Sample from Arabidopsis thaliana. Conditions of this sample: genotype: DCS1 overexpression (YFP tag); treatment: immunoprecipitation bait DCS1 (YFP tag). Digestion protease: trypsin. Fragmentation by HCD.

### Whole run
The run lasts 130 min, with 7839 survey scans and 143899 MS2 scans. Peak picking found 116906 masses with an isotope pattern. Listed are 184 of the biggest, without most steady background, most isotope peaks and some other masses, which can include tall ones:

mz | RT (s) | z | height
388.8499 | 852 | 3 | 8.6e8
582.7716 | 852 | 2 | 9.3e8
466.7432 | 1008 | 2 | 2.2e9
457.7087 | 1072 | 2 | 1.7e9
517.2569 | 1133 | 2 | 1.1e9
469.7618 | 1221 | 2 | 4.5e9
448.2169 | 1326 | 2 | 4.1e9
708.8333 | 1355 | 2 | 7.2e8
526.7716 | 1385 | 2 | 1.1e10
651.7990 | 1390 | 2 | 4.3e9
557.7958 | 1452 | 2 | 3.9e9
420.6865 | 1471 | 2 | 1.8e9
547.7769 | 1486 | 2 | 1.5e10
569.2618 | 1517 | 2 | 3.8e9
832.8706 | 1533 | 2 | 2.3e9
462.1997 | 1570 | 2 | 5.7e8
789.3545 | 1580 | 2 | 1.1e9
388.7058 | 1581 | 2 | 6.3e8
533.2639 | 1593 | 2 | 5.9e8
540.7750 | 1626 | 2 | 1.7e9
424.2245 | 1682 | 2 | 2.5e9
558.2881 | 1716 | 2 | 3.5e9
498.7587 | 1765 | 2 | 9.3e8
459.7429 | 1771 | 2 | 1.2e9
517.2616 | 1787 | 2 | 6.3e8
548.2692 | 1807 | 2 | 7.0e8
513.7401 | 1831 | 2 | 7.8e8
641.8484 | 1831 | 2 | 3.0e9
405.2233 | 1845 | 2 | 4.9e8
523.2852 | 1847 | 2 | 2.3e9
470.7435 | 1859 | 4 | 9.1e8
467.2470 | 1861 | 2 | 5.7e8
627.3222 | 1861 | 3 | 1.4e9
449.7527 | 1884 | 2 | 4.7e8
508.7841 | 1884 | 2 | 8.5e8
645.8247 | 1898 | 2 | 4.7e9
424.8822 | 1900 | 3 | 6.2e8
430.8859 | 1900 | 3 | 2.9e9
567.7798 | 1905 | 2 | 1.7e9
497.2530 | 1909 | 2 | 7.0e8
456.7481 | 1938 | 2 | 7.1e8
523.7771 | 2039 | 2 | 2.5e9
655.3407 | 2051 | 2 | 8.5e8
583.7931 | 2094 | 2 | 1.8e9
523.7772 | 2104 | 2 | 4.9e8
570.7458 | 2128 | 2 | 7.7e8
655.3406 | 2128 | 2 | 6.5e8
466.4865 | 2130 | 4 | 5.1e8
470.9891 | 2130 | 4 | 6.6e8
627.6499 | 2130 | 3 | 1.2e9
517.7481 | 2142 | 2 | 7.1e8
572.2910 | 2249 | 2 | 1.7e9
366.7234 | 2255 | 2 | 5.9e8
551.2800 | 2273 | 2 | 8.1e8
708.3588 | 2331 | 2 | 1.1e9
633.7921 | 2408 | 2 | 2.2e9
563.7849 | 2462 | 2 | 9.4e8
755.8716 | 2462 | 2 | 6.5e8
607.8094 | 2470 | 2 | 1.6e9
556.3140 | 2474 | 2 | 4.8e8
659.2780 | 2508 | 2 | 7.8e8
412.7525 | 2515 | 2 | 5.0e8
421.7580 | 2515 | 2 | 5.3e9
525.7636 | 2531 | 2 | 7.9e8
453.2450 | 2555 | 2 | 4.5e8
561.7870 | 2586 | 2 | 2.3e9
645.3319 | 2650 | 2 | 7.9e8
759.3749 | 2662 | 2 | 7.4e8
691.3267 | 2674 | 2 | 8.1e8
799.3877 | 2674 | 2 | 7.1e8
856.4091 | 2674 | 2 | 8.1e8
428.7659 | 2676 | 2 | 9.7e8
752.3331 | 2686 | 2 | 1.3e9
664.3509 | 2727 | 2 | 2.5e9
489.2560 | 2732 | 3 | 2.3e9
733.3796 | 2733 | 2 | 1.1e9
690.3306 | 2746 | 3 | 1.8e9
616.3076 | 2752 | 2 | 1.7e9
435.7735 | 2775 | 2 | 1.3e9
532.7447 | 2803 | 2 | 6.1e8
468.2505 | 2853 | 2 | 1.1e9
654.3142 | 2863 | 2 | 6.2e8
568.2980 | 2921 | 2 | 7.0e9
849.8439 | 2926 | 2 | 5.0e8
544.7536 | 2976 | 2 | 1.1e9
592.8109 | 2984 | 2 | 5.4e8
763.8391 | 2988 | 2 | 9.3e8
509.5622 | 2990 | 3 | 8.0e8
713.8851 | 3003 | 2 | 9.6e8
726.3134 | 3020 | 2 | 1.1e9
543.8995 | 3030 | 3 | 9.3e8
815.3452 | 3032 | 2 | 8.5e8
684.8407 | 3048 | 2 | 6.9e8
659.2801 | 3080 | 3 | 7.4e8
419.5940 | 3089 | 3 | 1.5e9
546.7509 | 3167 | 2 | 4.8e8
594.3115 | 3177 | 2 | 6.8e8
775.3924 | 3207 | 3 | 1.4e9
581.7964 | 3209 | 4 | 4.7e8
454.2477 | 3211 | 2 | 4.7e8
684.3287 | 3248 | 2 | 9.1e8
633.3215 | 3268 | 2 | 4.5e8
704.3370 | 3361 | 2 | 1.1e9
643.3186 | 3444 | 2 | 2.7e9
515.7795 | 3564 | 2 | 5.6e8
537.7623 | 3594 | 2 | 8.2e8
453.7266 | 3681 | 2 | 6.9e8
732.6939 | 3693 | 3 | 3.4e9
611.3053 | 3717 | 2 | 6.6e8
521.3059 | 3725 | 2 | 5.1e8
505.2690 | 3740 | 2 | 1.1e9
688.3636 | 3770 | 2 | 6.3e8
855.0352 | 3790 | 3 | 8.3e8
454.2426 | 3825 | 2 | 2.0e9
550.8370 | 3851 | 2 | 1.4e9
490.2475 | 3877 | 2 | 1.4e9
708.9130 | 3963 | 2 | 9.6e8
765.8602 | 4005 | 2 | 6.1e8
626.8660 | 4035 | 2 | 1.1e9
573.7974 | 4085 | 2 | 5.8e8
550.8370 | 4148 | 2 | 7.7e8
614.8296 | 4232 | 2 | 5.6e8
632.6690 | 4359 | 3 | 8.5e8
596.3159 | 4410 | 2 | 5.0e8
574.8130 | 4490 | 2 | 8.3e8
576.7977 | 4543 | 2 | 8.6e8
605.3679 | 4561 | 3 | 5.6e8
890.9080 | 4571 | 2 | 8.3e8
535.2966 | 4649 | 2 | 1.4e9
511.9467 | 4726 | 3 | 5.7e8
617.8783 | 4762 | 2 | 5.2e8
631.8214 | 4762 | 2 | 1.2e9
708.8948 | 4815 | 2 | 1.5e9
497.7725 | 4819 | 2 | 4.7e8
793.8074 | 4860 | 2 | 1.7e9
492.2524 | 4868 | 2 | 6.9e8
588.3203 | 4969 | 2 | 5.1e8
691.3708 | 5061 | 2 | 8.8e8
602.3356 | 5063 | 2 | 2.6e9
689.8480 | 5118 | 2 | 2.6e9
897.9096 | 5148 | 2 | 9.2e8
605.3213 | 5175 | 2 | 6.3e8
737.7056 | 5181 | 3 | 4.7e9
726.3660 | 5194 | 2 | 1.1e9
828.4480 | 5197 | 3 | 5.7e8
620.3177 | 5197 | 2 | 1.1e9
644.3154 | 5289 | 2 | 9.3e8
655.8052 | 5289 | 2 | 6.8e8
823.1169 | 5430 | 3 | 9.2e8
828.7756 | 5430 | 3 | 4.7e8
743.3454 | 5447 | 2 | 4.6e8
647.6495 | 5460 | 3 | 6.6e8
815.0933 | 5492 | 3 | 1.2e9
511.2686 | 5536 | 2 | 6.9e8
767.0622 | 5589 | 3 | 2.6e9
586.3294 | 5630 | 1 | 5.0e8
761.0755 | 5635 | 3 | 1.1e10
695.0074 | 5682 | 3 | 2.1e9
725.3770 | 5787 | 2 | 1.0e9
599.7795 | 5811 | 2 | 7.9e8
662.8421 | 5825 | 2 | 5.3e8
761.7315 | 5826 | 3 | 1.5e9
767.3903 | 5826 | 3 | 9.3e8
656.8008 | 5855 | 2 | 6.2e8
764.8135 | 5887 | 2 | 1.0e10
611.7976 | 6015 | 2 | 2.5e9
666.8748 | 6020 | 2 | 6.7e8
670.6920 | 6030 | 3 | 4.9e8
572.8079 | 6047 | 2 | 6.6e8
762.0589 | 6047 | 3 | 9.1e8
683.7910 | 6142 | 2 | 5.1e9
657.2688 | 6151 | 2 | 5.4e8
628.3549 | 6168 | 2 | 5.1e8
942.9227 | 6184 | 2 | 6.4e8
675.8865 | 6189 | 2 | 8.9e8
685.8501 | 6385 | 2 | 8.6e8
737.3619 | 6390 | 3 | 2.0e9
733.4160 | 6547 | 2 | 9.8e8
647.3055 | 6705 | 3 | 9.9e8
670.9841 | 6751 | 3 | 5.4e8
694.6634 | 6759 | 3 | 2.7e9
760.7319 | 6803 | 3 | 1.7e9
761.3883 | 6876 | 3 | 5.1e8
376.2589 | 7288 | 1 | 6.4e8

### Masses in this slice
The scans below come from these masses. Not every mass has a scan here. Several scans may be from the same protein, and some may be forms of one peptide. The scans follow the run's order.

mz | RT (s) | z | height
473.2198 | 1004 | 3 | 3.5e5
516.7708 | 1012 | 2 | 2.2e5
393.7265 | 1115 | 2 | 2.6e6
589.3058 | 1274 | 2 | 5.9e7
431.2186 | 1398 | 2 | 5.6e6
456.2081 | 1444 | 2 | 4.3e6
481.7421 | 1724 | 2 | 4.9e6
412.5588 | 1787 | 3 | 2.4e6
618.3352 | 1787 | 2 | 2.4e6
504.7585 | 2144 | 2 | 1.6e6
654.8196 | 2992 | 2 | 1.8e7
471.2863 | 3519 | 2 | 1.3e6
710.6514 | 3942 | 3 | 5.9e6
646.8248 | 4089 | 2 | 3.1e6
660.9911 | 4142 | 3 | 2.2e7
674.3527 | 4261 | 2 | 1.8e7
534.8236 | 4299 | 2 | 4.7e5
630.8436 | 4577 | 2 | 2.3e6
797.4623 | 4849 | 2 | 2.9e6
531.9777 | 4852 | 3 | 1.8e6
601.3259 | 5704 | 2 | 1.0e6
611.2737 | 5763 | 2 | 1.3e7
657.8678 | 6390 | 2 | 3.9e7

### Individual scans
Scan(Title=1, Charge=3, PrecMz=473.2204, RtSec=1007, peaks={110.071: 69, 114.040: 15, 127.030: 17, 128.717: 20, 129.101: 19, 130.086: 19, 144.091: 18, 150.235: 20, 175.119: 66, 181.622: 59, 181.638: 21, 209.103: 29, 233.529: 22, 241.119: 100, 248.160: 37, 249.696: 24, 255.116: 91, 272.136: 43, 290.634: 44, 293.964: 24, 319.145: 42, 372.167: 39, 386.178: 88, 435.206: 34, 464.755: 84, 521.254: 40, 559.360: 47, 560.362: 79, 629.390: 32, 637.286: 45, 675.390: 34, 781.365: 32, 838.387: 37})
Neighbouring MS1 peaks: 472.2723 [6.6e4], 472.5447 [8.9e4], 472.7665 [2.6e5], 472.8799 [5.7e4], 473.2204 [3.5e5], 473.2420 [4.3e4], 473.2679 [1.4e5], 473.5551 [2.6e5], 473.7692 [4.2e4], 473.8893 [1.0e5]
Explained peaks:
110.071  imm H
129.101  y1-H2O
130.086  y1-NH3
209.103  b2
248.160  y2
255.116  b4 2+
290.634  b5 2+
319.145  b6 2+
372.167  b3
521.254  y5
637.286  b6
781.365  y7
838.387  y8
Candidates: {"HAYHAGPYSGETK": "99%"}
Protein: Organic solute transporter ostalpha protein (DUF300) (C24_LOCUS18763, A0A5S9XUW8)

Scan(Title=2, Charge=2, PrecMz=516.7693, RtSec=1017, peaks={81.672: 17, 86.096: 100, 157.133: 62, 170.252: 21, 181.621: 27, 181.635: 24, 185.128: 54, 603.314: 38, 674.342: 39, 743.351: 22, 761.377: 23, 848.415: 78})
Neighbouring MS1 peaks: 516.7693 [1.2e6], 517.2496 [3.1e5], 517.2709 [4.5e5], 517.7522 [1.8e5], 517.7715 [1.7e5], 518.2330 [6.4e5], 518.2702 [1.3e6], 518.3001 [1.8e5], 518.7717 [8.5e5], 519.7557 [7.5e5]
Explained peaks:
86.096  imm L/I
157.133  a2
185.128  b2
603.314  y6
674.342  y7
761.377  y8
848.415  y9
Candidates: {"LASSAGQVDGK": "90%"}
Protein: hypothetical protein (AXX17_At1g70610, A0A178WJJ9)

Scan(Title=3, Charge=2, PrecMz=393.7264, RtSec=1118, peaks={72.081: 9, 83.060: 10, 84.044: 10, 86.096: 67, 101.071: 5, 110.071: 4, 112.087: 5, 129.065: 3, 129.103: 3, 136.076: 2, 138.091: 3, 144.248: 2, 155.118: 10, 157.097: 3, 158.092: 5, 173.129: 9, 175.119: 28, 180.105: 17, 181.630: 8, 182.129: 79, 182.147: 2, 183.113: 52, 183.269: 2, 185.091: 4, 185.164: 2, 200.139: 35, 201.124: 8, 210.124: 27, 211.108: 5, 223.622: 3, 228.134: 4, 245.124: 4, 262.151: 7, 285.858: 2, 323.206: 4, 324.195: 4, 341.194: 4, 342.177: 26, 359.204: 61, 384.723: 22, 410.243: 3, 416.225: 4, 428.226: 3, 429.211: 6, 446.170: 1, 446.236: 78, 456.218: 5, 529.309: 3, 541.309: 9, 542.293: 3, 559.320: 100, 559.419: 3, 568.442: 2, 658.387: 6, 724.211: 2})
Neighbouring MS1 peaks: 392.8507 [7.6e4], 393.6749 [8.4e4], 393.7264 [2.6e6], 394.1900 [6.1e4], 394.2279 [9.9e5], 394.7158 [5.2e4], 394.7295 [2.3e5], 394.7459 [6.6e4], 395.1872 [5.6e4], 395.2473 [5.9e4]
Explained peaks:
72.081  imm V
84.044  imm Q-NH3
86.096  imm L/I
101.071  a1
112.087  imm R-NH3
157.097  internal-SP-CO
158.092  y1-NH3
173.129  internal-LS-CO
175.119  y1
183.113  internal-LS-H2O
185.091  internal-SP
200.139  a2
201.124  internal-LS
210.124  b2-H2O
211.108  b2-NH3
223.622  y4 2+
228.134  b2
245.124  y2-NH3
262.151  y2
323.206  b3-H2O
324.195  b3-NH3
341.194  y3-H2O
342.177  y3-NH3
359.204  y3
384.723  prec-H2O 2+
410.243  b4-H2O
428.226  y4-H2O
429.211  y4-NH3
446.236  y4
541.309  y5-H2O
542.293  y5-NH3
559.320  y5
658.387  y6
Candidates: {"QVLSPSR": "99%"}
Protein: Calcium sensing receptor, chloroplastic (CAS, Q9FN48)

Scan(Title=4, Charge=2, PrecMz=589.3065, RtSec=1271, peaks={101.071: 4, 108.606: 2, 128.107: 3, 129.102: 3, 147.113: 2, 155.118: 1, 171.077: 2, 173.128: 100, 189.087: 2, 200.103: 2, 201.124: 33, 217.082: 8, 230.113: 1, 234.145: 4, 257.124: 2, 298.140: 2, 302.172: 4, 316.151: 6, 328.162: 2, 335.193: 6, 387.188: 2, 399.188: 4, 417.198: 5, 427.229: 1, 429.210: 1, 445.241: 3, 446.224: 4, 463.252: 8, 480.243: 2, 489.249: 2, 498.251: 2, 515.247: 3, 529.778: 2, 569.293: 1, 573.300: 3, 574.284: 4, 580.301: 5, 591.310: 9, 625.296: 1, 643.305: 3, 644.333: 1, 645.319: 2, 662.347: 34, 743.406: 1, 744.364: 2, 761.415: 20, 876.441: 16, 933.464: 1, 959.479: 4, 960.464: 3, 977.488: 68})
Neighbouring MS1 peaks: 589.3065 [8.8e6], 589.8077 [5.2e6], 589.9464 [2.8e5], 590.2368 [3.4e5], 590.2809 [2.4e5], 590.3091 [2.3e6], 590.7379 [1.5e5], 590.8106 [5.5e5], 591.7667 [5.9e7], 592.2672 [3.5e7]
Explained peaks:
101.071  imm Q
129.102  y1-H2O
147.113  y1
171.077  internal-TS-H2O
173.128  a2
189.087  internal-TS
200.103  internal-AQ
201.124  b2
217.082  internal-TD
230.113  internal-QT
234.145  y2
257.124  internal-QQ
298.140  internal-VTD-H2O
302.172  b3
316.151  internal-VTD
328.162  internal-AQQ
335.193  y3
387.188  internal-TDVA
399.188  b4-H2O
417.198  b4
427.229  internal-VAQQ
429.210  internal-AQQT
445.241  y4-H2O
446.224  y4-NH3
463.252  y4
480.243  y9-H2O 2+
489.249  y9 2+
529.778  y10-H2O 2+
569.293  b6-H2O
573.300  y5-H2O
574.284  y5-NH3
580.301  prec-H2O 2+
591.310  y5
644.333  y6-H2O
645.319  y6-NH3
662.347  y6
743.406  y7-H2O
761.415  y7
876.441  y8
959.479  y9-H2O
960.464  y9-NH3
977.488  y9
Candidates: {"TVTDVAQQTSK": "99%"}
Protein: Calcium sensing receptor, chloroplastic (CAS, Q9FN48)

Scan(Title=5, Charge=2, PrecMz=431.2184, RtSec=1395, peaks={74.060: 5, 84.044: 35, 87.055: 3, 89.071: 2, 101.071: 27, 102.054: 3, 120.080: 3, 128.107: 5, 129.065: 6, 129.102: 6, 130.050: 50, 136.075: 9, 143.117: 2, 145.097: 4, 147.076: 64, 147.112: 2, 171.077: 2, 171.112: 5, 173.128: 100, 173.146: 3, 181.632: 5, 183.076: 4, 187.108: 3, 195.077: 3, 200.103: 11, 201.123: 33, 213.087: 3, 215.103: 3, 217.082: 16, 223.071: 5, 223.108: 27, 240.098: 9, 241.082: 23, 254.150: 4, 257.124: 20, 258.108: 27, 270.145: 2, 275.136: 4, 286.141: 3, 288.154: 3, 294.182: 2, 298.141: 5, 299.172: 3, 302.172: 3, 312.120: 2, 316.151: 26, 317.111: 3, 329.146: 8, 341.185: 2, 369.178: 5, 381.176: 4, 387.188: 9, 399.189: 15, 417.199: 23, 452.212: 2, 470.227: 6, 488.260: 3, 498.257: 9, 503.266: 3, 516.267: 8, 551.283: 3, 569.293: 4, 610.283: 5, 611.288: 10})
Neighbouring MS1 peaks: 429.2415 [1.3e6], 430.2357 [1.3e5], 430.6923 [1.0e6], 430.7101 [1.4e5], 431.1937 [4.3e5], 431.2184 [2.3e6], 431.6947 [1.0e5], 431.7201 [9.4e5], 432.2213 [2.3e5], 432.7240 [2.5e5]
Compared with scan 4, this peptide measures about 316.18 Da lighter. Recurring here: that scan's b2, b3 and b4. Shifted by that mass: that scan's y4 to 147.076 (y1 here), y5 to 275.136 (y2 here).
Explained peaks:
74.060  a1
84.044  imm Q-NH3
101.071  imm Q
129.065  y1-H2O
130.050  y1-NH3
143.117  internal-VA-CO
147.076  y1
171.112  internal-VA
173.128  a2
187.108  internal-DV-CO
200.103  internal-AQ
201.123  b2
215.103  internal-DV
217.082  internal-TD
257.124  y2-H2O
258.108  y2-NH3
275.136  y2
286.141  internal-DVA
298.141  internal-VTD-H2O
299.172  internal-VAQ
302.172  b3
316.151  internal-VTD
329.146  y3-NH3
387.188  internal-TDVA
399.189  b4-H2O
417.199  b4
498.257  b5-H2O
516.267  b5
569.293  b6-H2O
Candidates: {"TVTDVAQQ": "99%"}
Protein: Calcium sensing receptor, chloroplastic (CAS, Q9FN48)

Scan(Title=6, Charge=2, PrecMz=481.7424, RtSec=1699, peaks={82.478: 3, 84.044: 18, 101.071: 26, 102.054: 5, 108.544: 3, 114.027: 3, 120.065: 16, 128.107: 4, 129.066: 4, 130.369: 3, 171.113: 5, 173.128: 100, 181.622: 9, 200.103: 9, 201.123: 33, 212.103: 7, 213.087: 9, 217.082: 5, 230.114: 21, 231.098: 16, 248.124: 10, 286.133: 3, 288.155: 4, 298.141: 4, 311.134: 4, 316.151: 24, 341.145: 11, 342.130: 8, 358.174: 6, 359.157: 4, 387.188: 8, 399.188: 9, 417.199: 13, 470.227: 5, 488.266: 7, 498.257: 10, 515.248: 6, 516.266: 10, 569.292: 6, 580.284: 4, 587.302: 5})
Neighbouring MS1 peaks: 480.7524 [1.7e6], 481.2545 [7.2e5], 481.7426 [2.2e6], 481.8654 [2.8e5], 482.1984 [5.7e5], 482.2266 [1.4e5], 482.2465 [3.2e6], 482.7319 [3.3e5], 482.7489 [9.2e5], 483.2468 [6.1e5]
Compared with scan 5, the neutral mass is about 101.05 Da heavier. Recurring here: that scan's b2, b4 and b5. Shifted by that mass: scan 5's y1 to 248.124 (y2 here).
Explained peaks:
84.044  imm Q-NH3
101.071  imm Q
102.054  y1-H2O
120.065  y1
171.113  internal-VA
173.128  a2
200.103  internal-AQ
201.123  b2
217.082  internal-TD
230.114  y2-H2O
231.098  y2-NH3
248.124  y2
298.141  internal-VTD-H2O
316.151  internal-VTD
358.174  y3-H2O
359.157  y3-NH3
387.188  internal-TDVA
399.188  b4-H2O
417.199  b4
498.257  b5-H2O
516.266  b5
569.292  b6-H2O
587.302  b6
Candidates: {"TVTDVAQQT": "98%"}
Protein: Calcium sensing receptor, chloroplastic (CAS, Q9FN48)

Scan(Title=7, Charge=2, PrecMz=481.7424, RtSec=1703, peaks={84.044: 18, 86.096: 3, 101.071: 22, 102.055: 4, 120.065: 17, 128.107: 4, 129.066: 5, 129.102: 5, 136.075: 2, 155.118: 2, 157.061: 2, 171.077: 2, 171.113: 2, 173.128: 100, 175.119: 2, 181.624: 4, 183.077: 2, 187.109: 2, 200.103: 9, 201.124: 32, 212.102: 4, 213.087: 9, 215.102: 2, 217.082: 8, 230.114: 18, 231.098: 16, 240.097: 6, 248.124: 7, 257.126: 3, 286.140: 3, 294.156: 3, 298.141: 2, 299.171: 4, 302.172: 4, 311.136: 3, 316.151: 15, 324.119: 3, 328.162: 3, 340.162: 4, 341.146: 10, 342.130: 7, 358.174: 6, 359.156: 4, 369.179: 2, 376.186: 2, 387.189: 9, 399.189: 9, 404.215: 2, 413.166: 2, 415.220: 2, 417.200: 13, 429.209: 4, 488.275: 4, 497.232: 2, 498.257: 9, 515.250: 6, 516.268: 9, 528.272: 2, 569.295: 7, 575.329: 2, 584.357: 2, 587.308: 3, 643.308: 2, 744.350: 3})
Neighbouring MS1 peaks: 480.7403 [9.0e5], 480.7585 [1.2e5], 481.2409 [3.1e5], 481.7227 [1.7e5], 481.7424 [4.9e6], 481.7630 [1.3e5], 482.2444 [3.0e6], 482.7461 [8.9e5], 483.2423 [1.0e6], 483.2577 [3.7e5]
Same precursor as scan 6 and at about the same time. The peaks in common include scan 6's b2, b4, b5, b6, y1 and y2.
Explained peaks:
84.044  imm Q-NH3
101.071  imm Q
102.055  y1-H2O
120.065  y1
171.113  internal-VA
173.128  a2
187.109  internal-DV-CO
200.103  internal-AQ
201.124  b2
215.102  internal-DV
217.082  internal-TD
230.114  y2-H2O
231.098  y2-NH3
248.124  y2
257.126  internal-QQ
286.140  internal-DVA
298.141  internal-VTD-H2O
299.171  internal-VAQ
302.172  b3
316.151  internal-VTD
328.162  internal-AQQ
358.174  y3-H2O
359.156  y3-NH3
376.186  y3
387.189  internal-TDVA
399.189  b4-H2O
415.220  internal-VTDV
417.200  b4
429.209  y4-H2O
488.275  a5
498.257  b5-H2O
516.268  b5
528.272  y5-H2O
569.295  b6-H2O
587.308  b6
643.308  y6-H2O
744.350  y7-H2O
Candidates: {"TVTDVAQQT": "99%"}
Protein: Calcium sensing receptor, chloroplastic (CAS, Q9FN48)

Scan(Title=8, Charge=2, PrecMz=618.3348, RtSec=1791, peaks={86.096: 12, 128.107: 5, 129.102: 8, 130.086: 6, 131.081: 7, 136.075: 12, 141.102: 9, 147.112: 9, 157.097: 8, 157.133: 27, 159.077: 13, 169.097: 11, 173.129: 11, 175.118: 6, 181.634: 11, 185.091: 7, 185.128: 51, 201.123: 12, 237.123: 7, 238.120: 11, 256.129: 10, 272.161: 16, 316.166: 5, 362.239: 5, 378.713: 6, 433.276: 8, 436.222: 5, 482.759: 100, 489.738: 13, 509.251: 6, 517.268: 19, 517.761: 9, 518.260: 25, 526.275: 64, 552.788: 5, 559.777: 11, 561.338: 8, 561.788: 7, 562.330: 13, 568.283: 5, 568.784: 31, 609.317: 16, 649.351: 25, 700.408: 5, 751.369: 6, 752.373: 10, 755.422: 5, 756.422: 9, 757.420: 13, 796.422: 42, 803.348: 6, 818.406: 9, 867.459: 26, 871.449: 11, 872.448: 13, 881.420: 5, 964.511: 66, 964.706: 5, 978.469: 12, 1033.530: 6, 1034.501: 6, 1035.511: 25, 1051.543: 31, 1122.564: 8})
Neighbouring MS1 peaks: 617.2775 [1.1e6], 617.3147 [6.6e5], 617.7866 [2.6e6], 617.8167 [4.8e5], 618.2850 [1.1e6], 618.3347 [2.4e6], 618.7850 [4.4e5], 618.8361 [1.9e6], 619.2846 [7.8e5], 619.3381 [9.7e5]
Explained peaks:
86.096  imm L/I
129.102  y1-H2O
130.086  y1-NH3
131.081  internal-AS-CO
141.102  internal-PA-CO
147.112  y1
157.097  internal-SP-CO
157.133  a2
159.077  internal-AS
169.097  internal-PA
185.091  internal-SP
185.128  b2
238.120  internal-ASP-H2O
256.129  internal-ASP
272.161  b3
316.166  internal-PAF
362.239  y3
433.276  y4
482.759  y9 2+
517.268  y10-H2O 2+
517.761  y10-NH3 2+
526.275  y10 2+
552.788  y11-H2O 2+
561.788  y11 2+
649.351  y6
796.422  y7
867.459  y8
964.511  y9
1033.530  y10-H2O
1051.543  y10
Candidates: {"LASPAFSEASKK": "99%"}
Protein: Calcium sensing receptor, chloroplastic (CAS, Q9FN48)

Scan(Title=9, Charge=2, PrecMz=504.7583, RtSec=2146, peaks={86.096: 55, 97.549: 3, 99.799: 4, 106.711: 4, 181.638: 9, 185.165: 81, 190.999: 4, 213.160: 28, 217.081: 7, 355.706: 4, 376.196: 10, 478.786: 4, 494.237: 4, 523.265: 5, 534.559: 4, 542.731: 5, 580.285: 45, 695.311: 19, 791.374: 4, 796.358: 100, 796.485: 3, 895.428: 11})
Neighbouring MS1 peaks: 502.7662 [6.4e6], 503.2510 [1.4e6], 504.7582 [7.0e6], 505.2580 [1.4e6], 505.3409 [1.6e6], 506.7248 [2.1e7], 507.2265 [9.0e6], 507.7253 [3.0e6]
Explained peaks:
86.096  imm L/I
185.165  a2
213.160  b2
217.081  internal-TD
376.196  y4
523.265  y5
580.285  y6
695.311  y7
796.358  y8
895.428  y9
Candidates: {"IVTDGFSGGR": "99%"}
Protein: Calcium sensing receptor, chloroplastic (CAS, Q9FN48)

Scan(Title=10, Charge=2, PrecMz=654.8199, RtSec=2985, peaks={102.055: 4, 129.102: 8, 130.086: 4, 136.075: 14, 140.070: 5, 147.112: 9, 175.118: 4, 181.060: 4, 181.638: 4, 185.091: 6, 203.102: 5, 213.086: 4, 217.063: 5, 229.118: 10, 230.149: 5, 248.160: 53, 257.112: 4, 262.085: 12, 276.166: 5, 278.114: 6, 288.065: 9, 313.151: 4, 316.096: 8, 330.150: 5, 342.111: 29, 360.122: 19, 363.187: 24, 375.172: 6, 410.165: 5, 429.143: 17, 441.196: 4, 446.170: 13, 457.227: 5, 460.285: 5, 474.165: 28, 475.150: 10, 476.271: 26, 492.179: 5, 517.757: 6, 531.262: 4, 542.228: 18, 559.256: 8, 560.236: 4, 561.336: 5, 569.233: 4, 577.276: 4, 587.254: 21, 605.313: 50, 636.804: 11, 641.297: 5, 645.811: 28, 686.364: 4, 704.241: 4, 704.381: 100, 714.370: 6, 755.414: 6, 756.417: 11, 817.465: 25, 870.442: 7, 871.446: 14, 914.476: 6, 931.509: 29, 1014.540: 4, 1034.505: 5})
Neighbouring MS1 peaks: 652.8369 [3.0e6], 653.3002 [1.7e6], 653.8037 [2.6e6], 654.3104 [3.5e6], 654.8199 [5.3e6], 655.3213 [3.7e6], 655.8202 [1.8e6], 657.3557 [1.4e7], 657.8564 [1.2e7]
Explained peaks:
102.055  a1
129.102  y1-H2O
130.086  y1-NH3
147.112  y1
203.102  a2
213.086  b2-H2O
229.118  internal-VE
230.149  y2-H2O
248.160  y2
262.085  internal-M[Oxidation]N
360.122  b3-H2O
363.187  y3
457.227  internal-VELD
474.165  b4-H2O
475.150  b4-NH3
476.271  y4
492.179  b4
531.262  y9-NH3 2+
587.254  b5-H2O
605.313  y5
645.811  prec-H2O 2+
686.364  y6-H2O
704.381  y6
817.465  y7
914.476  y8-NH3
931.509  y8
1014.540  y9-CH4SO
Candidates: {"ETM[Oxidation]NIVELDTK": "99%"}
Protein: Small ribosomal subunit protein eS19z (RPS19A, Q9SGA6)

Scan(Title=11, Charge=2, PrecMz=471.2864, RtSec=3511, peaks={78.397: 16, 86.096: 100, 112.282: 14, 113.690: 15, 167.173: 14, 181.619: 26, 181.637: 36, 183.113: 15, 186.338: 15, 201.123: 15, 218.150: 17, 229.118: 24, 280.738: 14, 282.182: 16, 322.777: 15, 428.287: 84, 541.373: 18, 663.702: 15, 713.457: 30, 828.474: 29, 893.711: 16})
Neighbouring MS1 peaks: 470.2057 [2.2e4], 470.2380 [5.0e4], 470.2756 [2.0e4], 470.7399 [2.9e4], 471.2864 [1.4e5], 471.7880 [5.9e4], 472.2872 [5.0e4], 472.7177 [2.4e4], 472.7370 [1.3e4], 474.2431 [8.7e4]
Explained peaks:
86.096  imm L/I
201.123  a2
218.150  y2
229.118  b2
282.182  internal-ALP
428.287  y4
541.373  y5
713.457  y7
828.474  y8
Candidates: {"LDTALPIAK": "99%"}
Protein: Calcium sensing receptor, chloroplastic (CAS, Q9FN48)

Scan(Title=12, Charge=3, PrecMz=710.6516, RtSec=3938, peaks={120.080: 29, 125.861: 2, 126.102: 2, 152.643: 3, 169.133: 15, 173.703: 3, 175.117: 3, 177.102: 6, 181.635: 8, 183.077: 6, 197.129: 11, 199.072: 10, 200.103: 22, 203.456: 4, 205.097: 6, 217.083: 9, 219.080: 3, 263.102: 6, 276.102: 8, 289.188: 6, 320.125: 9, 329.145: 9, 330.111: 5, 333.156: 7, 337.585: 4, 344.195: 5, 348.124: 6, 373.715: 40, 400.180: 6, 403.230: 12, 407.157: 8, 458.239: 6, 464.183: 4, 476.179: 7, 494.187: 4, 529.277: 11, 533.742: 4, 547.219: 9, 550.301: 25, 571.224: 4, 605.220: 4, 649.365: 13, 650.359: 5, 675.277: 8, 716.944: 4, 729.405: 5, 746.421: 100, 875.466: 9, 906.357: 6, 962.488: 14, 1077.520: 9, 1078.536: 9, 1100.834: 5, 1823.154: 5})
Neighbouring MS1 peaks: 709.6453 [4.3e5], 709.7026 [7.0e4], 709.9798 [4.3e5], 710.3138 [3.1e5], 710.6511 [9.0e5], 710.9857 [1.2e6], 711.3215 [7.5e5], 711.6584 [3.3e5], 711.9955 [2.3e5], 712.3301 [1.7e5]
Explained peaks:
120.080  imm F
169.133  internal-PV-CO
177.102  internal-GF-CO
183.077  b2-NH3
197.129  internal-PV
199.072  internal-SE-H2O
200.103  b2
205.097  internal-GF
217.083  internal-SE
219.080  internal-AM[Oxidation]
263.102  internal-FD
276.102  internal-M[Oxidation]Q
289.188  y3
320.125  internal-GFD
329.145  b3
330.111  internal-EAM[Oxidation]-H2O
333.156  internal-FNA
344.195  internal-PVF
348.124  internal-EAM[Oxidation]
373.715  y7 2+
400.180  b4
403.230  y4
407.157  internal-SGFD
458.239  internal-PVFN
476.179  internal-QEAM[Oxidation]
529.277  internal-PVFNA
547.219  b5
550.301  y5
649.365  y6
675.277  b6
729.405  y7-NH3
746.421  y7
875.466  y8
906.357  b9
962.488  y9
1077.520  y10
Candidates: {"AQEAM[Oxidation]QSSGFDSEPVFNAAK": "99%"}
Protein: Calcium sensing receptor, chloroplastic (CAS, Q9FN48)

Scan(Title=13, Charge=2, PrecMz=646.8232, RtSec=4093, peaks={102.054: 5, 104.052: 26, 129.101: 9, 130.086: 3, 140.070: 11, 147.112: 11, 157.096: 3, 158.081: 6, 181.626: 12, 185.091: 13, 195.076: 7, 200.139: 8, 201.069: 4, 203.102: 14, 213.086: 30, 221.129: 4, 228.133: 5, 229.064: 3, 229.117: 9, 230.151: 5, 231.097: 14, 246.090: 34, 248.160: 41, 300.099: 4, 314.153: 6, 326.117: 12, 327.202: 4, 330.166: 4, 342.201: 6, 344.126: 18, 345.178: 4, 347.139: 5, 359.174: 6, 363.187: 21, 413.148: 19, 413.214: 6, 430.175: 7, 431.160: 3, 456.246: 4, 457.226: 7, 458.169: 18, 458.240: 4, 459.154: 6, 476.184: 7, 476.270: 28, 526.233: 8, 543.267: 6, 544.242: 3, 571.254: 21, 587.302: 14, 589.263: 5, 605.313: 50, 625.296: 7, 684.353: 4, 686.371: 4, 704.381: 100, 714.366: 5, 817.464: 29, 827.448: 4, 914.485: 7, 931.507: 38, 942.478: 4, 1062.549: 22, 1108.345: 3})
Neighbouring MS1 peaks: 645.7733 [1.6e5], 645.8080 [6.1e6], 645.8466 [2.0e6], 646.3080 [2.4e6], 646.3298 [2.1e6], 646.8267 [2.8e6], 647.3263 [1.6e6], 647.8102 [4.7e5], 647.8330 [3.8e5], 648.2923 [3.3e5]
Compared with scan 10, this peptide measures about 15.99 Da lighter. Recurring here: that scan's y1, y2, y3, y4, y5, y6, y7 and y8. Moved by the same mass: scan 10's b4 to 476.184.
Explained peaks:
102.054  a1
104.052  imm M
129.101  y1-H2O
130.086  y1-NH3
147.112  y1
200.139  internal-NI-CO
203.102  a2
213.086  b2-H2O
228.133  internal-NI
229.117  internal-VE
230.151  y2-H2O
231.097  b2
246.090  internal-MN
248.160  y2
327.202  internal-NIV
330.166  internal-LDT
342.201  internal-IVE
344.126  b3-H2O
345.178  y3-H2O
347.139  internal-TMN
359.174  internal-MNI
363.187  y3
456.246  internal-NIVE
457.226  internal-VELD
458.169  b4-H2O
458.240  internal-MNIV
459.154  b4-NH3
476.184  b4
476.270  y4
571.254  b5-H2O
587.302  y5-H2O
589.263  b5
605.313  y5
686.371  y6-H2O
704.381  y6
817.464  y7
914.485  y8-NH3
931.507  y8
1062.549  y9
Candidates: {"ETMNIVELDTK": "99%"}
Protein: Small ribosomal subunit protein eS19z (RPS19A, Q9SGA6)

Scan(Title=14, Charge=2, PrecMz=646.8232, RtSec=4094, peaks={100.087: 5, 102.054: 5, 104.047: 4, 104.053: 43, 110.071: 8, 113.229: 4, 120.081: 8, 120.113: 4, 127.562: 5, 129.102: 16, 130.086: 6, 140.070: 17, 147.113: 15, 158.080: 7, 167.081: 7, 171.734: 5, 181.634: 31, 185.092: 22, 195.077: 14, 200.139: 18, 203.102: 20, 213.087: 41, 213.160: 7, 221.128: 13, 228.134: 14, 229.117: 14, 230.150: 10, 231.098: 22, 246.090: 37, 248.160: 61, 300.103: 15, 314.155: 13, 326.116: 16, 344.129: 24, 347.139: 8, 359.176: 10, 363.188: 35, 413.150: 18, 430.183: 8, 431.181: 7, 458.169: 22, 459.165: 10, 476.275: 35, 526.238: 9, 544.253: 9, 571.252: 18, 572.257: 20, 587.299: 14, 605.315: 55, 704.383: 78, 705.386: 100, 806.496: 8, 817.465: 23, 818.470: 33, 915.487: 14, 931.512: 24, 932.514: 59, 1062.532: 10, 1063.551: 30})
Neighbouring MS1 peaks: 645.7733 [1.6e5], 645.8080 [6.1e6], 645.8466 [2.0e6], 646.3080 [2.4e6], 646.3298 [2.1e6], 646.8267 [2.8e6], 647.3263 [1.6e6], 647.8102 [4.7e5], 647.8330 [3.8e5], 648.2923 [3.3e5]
The same precursor as scan 13 and at about the same time. Shared peaks include that scan's y1, y2, y3, y4, y5, y6, y7 and y8.
Explained peaks:
102.054  a1
104.053  imm M
129.102  y1-H2O
130.086  y1-NH3
147.113  y1
200.139  internal-NI-CO
203.102  a2
213.087  b2-H2O
213.160  internal-IV
228.134  internal-NI
229.117  internal-VE
230.150  y2-H2O
231.098  b2
246.090  internal-MN
248.160  y2
344.129  b3-H2O
347.139  internal-TMN
359.176  internal-MNI
363.188  y3
458.169  b4-H2O
476.275  y4
571.252  b5-H2O
587.299  y5-H2O
605.315  y5
704.383  y6
817.465  y7
931.512  y8
Candidates: {"ETMNIVELDTK": "99%"}
Protein: Small ribosomal subunit protein eS19z (RPS19A, Q9SGA6)

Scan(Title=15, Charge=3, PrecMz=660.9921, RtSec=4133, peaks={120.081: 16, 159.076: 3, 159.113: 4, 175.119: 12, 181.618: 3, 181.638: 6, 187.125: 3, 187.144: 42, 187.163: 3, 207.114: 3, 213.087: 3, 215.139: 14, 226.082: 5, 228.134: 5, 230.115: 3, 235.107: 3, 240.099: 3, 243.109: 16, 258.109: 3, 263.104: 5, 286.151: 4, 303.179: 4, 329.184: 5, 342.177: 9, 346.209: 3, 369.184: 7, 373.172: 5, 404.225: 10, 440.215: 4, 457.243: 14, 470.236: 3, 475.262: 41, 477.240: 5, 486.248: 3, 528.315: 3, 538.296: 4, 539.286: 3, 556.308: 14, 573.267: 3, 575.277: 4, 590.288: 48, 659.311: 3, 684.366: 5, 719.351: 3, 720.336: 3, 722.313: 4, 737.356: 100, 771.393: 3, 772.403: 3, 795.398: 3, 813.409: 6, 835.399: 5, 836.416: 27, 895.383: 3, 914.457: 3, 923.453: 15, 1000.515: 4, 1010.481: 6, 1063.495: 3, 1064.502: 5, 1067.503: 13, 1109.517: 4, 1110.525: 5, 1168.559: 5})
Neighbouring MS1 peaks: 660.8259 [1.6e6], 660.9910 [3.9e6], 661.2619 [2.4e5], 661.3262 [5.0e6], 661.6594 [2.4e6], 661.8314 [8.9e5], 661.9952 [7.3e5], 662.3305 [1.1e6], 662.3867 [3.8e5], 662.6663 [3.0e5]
Explained peaks:
120.081  imm F
159.076  internal-TG
175.119  y1
187.144  a2
215.139  b2
228.134  internal-IN
230.115  internal-TQ
235.107  internal-FD-CO
240.099  internal-QE-H2O
243.109  internal-NQ
258.109  internal-QE
263.104  internal-FD
286.151  y2-NH3
303.179  y2
329.184  b3
342.177  internal-NQV
369.184  y6 2+
404.225  y3
440.215  b4-NH3
457.243  b4
470.236  internal-NQVQ
475.262  y4
528.315  a5
538.296  b5-H2O
539.286  b5-NH3
556.308  b5
573.267  y5-NH3
590.288  y5
684.366  b6
719.351  y6-H2O
720.336  y6-NH3
737.356  y6
795.398  b7-H2O
813.409  b7
914.457  b8
923.453  y8
1010.481  y9
1067.503  y10
1168.559  y11
Candidates: {"TINQVQETGSSVFDATQR": "99%"}
Protein: Calcium sensing receptor, chloroplastic (CAS, Q9FN48)

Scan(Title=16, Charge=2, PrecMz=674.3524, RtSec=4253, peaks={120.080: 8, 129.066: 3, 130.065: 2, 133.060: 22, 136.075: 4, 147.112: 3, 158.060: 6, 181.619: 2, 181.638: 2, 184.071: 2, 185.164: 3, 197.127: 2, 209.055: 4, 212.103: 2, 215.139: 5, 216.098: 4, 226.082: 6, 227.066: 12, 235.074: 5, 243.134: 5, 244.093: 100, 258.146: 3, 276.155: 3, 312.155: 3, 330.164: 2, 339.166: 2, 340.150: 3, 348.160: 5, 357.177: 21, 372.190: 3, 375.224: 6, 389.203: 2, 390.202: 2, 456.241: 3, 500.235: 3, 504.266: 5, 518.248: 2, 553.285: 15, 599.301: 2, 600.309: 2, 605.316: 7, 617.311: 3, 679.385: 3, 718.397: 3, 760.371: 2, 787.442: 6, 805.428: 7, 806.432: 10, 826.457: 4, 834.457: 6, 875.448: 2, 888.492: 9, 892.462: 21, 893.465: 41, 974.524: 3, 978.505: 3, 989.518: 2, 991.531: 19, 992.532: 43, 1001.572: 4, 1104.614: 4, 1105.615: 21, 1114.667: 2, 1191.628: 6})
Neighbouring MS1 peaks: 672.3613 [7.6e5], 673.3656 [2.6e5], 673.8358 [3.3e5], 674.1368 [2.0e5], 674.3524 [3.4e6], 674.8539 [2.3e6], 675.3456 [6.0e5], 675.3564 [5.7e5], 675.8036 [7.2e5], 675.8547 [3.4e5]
Explained peaks:
147.112  y1
197.127  internal-LT-H2O
215.139  internal-LT
216.098  a2
226.082  b2-H2O
227.066  b2-NH3
244.093  b2
258.146  y2-H2O
276.155  y2
312.155  internal-TEV-H2O
330.164  internal-TEV
339.166  b3-H2O
340.150  b3-NH3
357.177  b3
375.224  y3
389.203  internal-SSLT
456.241  b4
504.266  y4
605.316  y5
718.397  y6
805.428  y7
892.462  y8
991.531  y9
1104.614  y10
Candidates: {"DQIVSSLTEVEK": "99%"}
Protein: Calcium sensing receptor, chloroplastic (CAS, Q9FN48)

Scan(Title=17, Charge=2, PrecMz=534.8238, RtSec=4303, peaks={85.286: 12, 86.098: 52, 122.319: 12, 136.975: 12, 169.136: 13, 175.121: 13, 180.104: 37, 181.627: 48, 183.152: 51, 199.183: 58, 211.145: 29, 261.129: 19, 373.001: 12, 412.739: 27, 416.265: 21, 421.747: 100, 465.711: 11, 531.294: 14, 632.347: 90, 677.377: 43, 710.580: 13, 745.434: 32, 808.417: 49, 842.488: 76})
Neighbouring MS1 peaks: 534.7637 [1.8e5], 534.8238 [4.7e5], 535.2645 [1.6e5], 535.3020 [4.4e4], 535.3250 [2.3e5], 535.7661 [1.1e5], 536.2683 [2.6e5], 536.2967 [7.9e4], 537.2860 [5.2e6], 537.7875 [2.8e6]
Explained peaks:
86.098  imm L/I
175.121  y1
183.152  internal-IP-CO
199.183  a2
211.145  internal-IP
412.739  y8-H2O 2+
416.265  y4
421.747  y8 2+
531.294  y5
632.347  y6
745.434  y7
842.488  y8
Candidates: {"LIPLTDGAIR": "98%"}
Protein: Probable methyltransferase PMT18 (At1g33170, Q9C884)

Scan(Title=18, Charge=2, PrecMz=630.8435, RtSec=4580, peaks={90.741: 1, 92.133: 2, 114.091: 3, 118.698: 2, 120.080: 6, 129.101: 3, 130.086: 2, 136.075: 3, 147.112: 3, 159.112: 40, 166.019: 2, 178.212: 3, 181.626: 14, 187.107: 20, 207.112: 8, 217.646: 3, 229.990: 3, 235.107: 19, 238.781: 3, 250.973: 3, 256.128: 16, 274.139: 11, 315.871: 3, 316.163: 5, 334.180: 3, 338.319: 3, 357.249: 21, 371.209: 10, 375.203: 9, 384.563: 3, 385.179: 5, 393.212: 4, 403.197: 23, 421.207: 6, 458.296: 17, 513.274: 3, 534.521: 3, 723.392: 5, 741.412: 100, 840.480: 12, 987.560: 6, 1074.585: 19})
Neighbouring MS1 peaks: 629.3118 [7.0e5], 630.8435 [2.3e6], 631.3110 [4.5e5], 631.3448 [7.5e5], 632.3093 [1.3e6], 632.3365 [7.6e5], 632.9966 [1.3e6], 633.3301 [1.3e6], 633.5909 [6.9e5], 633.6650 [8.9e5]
Explained peaks:
120.080  imm F
129.101  y1-H2O
130.086  y1-NH3
147.112  y1
159.112  a2
187.107  b2
207.112  internal-SF-CO
235.107  internal-SF
256.128  b3-H2O
274.139  b3
357.249  y3
371.209  y7 2+
393.212  a4
403.197  b4-H2O
421.207  b4
458.296  y4
741.412  y7
840.480  y8
1074.585  y10
Candidates: {"SVSFVPADTPLK": "99%"}
Protein: a variant or close relative of hypothetical protein (AXX17_At1g70610, A0A178WJJ9)

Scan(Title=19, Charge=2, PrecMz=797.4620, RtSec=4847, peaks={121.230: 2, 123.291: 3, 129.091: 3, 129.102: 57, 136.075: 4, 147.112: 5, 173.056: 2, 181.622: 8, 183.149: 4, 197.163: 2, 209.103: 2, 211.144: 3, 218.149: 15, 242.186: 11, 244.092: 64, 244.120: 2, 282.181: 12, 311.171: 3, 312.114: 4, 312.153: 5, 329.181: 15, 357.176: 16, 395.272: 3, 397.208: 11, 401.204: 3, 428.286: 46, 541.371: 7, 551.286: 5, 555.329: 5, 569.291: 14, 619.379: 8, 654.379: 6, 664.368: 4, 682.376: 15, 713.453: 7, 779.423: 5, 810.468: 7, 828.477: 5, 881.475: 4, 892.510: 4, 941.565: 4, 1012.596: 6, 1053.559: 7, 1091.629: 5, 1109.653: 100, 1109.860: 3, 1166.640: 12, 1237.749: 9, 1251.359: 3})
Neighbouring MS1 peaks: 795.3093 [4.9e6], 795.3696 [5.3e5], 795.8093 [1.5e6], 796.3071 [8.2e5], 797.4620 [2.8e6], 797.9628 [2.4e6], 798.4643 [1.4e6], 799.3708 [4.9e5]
Compared with scan 11, this peptide measures about 652.35 Da heavier. Shared peaks include scan 11's y2, y4, y5, y7 and y8. Moved by the same mass: scan 11's b2 to 881.475 (b9 here).
Explained peaks:
129.102  y1-H2O
147.112  y1
173.056  b2
183.149  internal-LP-CO
211.144  internal-LP
218.149  y2
242.186  internal-LK
244.092  b3
282.181  internal-PAL
329.181  a4
357.176  b4
397.208  internal-PALD
401.204  internal-ALDT
428.286  y4
541.371  y5
555.329  y11 2+
569.291  internal-PALDTA
619.379  y12 2+
713.453  y7
810.468  y8-H2O
828.477  y8
881.475  b9
941.565  y9
1012.596  y10
1053.559  b11
1109.653  y11
1166.640  b12
1237.749  y12
Candidates: {"GDALKPALDTALPIAK": "99%"}
Protein: Calcium sensing receptor, chloroplastic (CAS, Q9FN48)

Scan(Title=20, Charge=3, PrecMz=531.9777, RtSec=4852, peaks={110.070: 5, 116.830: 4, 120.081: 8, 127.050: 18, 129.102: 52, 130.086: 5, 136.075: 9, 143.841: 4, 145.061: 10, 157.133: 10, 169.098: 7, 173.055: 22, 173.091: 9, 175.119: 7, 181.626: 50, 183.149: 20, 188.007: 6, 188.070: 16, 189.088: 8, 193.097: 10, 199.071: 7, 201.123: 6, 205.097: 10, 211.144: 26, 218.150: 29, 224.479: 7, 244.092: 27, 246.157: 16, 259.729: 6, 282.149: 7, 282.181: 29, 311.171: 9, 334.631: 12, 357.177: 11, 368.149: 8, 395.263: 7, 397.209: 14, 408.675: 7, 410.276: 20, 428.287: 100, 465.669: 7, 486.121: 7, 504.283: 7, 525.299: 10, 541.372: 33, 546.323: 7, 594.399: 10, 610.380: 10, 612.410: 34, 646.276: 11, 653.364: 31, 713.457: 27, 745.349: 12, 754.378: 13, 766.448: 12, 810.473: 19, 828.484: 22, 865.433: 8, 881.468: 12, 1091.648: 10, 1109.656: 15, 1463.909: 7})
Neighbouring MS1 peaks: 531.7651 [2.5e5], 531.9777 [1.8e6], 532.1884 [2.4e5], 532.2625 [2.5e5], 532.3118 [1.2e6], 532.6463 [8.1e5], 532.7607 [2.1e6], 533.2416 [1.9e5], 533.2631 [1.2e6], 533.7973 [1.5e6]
Same neutral mass as scan 19, at another charge and at about the same time. Recurring here: that scan's b4, b9, y2, y4, y5, y7, y8 and y11.
Explained peaks:
129.102  y1-H2O
130.086  y1-NH3
145.061  a2
169.098  internal-PA
173.055  b2
173.091  internal-TA
183.149  internal-LP-CO
201.123  y2-NH3
211.144  internal-LP
218.150  y2
244.092  b3
282.181  internal-PAL
357.177  b4
395.263  internal-ALPI
397.209  internal-PALD
410.276  y4-H2O
428.287  y4
541.372  y5
546.323  y11-H2O 2+
610.380  y12-H2O 2+
612.410  y6
653.364  b7
713.457  y7
766.448  b8
810.473  y8-H2O
828.484  y8
881.468  b9
1091.648  y11-H2O
1109.656  y11
Candidates: {"GDALKPALDTALPIAK": "99%"}
Protein: Calcium sensing receptor, chloroplastic (CAS, Q9FN48)

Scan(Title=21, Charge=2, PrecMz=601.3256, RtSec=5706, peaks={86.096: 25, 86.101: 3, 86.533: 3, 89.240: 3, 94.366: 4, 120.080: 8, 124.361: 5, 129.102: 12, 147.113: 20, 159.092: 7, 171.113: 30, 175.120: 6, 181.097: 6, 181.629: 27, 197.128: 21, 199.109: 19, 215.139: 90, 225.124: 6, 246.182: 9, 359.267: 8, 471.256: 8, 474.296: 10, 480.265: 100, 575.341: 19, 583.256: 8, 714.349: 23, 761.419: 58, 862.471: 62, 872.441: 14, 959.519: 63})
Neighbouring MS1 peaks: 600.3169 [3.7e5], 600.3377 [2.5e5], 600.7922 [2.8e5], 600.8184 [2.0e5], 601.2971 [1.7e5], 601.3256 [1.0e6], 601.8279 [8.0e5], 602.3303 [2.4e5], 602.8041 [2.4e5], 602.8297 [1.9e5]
Explained peaks:
86.096  imm L/I
129.102  y1-H2O
147.113  y1
159.092  imm W
171.113  internal-PT-CO
181.097  internal-PT-H2O
199.109  internal-PT
215.139  a2
225.124  b2-H2O
246.182  y2
359.267  y3
471.256  y8-H2O 2+
474.296  y4
480.265  y8 2+
575.341  y5
714.349  internal-PTWTDI
761.419  y6
862.471  y7
959.519  y8
Candidates: {"ELPTWTDIVK": "99%"}
Protein: Small ribosomal subunit protein eS19z (RPS19A, Q9SGA6)

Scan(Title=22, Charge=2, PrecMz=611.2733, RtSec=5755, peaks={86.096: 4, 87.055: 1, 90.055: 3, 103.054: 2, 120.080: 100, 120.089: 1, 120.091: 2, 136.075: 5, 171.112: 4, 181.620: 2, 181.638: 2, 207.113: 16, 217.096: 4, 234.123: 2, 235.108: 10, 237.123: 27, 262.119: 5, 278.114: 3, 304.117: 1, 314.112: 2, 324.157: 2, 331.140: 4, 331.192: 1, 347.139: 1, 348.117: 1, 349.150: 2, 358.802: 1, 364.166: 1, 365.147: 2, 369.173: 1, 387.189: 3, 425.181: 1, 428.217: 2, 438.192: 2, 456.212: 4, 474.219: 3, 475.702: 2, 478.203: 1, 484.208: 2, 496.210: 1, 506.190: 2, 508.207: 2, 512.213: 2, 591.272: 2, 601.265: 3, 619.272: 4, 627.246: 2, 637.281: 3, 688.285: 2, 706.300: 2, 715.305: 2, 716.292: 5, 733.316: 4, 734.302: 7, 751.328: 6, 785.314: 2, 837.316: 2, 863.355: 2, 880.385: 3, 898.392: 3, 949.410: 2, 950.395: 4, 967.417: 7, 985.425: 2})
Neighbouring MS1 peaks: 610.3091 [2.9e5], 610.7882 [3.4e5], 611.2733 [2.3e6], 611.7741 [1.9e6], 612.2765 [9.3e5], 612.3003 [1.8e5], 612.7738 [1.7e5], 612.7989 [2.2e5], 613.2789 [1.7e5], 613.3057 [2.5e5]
Explained peaks:
86.096  imm L/I
87.055  imm N
90.055  y1
120.080  imm F
136.075  imm Y
171.112  b2
207.113  internal-FS-CO
217.096  internal-FS-H2O
234.123  internal-NF-CO
235.108  internal-FS
237.123  y2
262.119  internal-NF
278.114  internal-YN
324.157  y3
331.140  internal-NFS-H2O
349.150  internal-NFS
365.147  internal-SYN
369.173  b4-H2O
387.189  b4
425.181  internal-YNF
456.212  b5-H2O
474.219  b5
512.213  internal-SYNF
619.272  b6-H2O
637.281  b6
733.316  b7-H2O
734.302  b7-NH3
751.328  b7
880.385  b8-H2O
898.392  b8
950.395  y8
967.417  b9-H2O
985.425  b9
Candidates: {"LGTDSYNFSFA": "99%"}
Protein: Calcium sensing receptor, chloroplastic (CAS, Q9FN48)

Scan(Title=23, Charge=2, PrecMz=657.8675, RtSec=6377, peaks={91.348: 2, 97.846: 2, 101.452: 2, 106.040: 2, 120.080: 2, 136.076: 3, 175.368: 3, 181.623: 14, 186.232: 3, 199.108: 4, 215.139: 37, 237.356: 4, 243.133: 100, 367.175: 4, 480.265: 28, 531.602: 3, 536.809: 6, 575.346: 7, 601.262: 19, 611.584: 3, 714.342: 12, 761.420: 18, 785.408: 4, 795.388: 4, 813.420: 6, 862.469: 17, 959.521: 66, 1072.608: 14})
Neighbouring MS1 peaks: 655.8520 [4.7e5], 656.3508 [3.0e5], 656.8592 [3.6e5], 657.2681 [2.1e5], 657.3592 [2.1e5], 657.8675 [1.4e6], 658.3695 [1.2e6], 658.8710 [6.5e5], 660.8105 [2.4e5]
Relative to scan 21, this peptide measures about 113.08 Da heavier. Recurring here: scan 21's y5, y6, y7, y8 and y8 2+.
Explained peaks:
199.108  internal-PT
215.139  a2
243.133  b2
480.265  y8 2+
536.809  y9 2+
575.346  y5
601.262  internal-PTWTD
714.342  internal-PTWTDI
761.420  y6
862.469  y7
959.521  y8
1072.608  y9
Candidates: {"IELPTWTDIVK": "99%"}
Protein: Small ribosomal subunit protein eS19z (RPS19A, Q9SGA6)

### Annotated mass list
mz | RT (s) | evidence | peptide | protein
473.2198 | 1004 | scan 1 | HAYHAGPYSGETK | Organic solute transporter ostalpha protein (DUF300) (A0A5S9XUW8)
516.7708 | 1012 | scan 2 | LASSAGQVDGK | hypothetical protein (A0A178WJJ9)
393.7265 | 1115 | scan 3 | QVLSPSR | CAS
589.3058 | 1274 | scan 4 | TVTDVAQQTSK | CAS
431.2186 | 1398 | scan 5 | TVTDVAQQ | CAS
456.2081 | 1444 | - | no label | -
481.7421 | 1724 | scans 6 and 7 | TVTDVAQQT | CAS
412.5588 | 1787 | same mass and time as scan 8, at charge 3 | LASPAFSEASKK | CAS
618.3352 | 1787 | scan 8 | LASPAFSEASKK | CAS
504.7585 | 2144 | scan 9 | IVTDGFSGGR | CAS
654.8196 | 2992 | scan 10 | ETM[Oxidation]NIVELDTK | RPS19A
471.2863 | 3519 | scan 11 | LDTALPIAK | CAS
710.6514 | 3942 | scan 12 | AQEAM[Oxidation]QSSGFDSEPVFNAAK | CAS
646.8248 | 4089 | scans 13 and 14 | ETMNIVELDTK | RPS19A
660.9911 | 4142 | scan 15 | TINQVQETGSSVFDATQR | CAS
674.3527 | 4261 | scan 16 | DQIVSSLTEVEK | CAS
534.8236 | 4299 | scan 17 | LIPLTDGAIR | At1g33170
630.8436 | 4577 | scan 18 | SVSFVPADTPLK | a variant or close relative of hypothetical protein (A0A178WJJ9)
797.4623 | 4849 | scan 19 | GDALKPALDTALPIAK | CAS
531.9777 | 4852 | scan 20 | GDALKPALDTALPIAK | CAS
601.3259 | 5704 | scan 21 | ELPTWTDIVK | RPS19A
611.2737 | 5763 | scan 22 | LGTDSYNFSFA | CAS
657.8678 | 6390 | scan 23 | IELPTWTDIVK | RPS19A

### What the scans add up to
- Scans 2 and 18: 2 peptides of hypothetical protein (AXX17_At1g70610, A0A178WJJ9) or of its close relatives.
- Scans 3, 4, 5, 6, 7, 8, 9, 11, 12, 15, 16, 19, 20 and 22: 12 peptides of Calcium sensing receptor, chloroplastic (CAS, Q9FN48). These scans cover residues 64-93, 99-114, 123-165, 332-341 and 348-365 of its 387 residues.
- Scans 10, 13, 14, 21 and 23: 3 peptides of Small ribosomal subunit protein eS19z (RPS19A, Q9SGA6). These scans cover residues 29-39 and 109-119 of its 143 residues.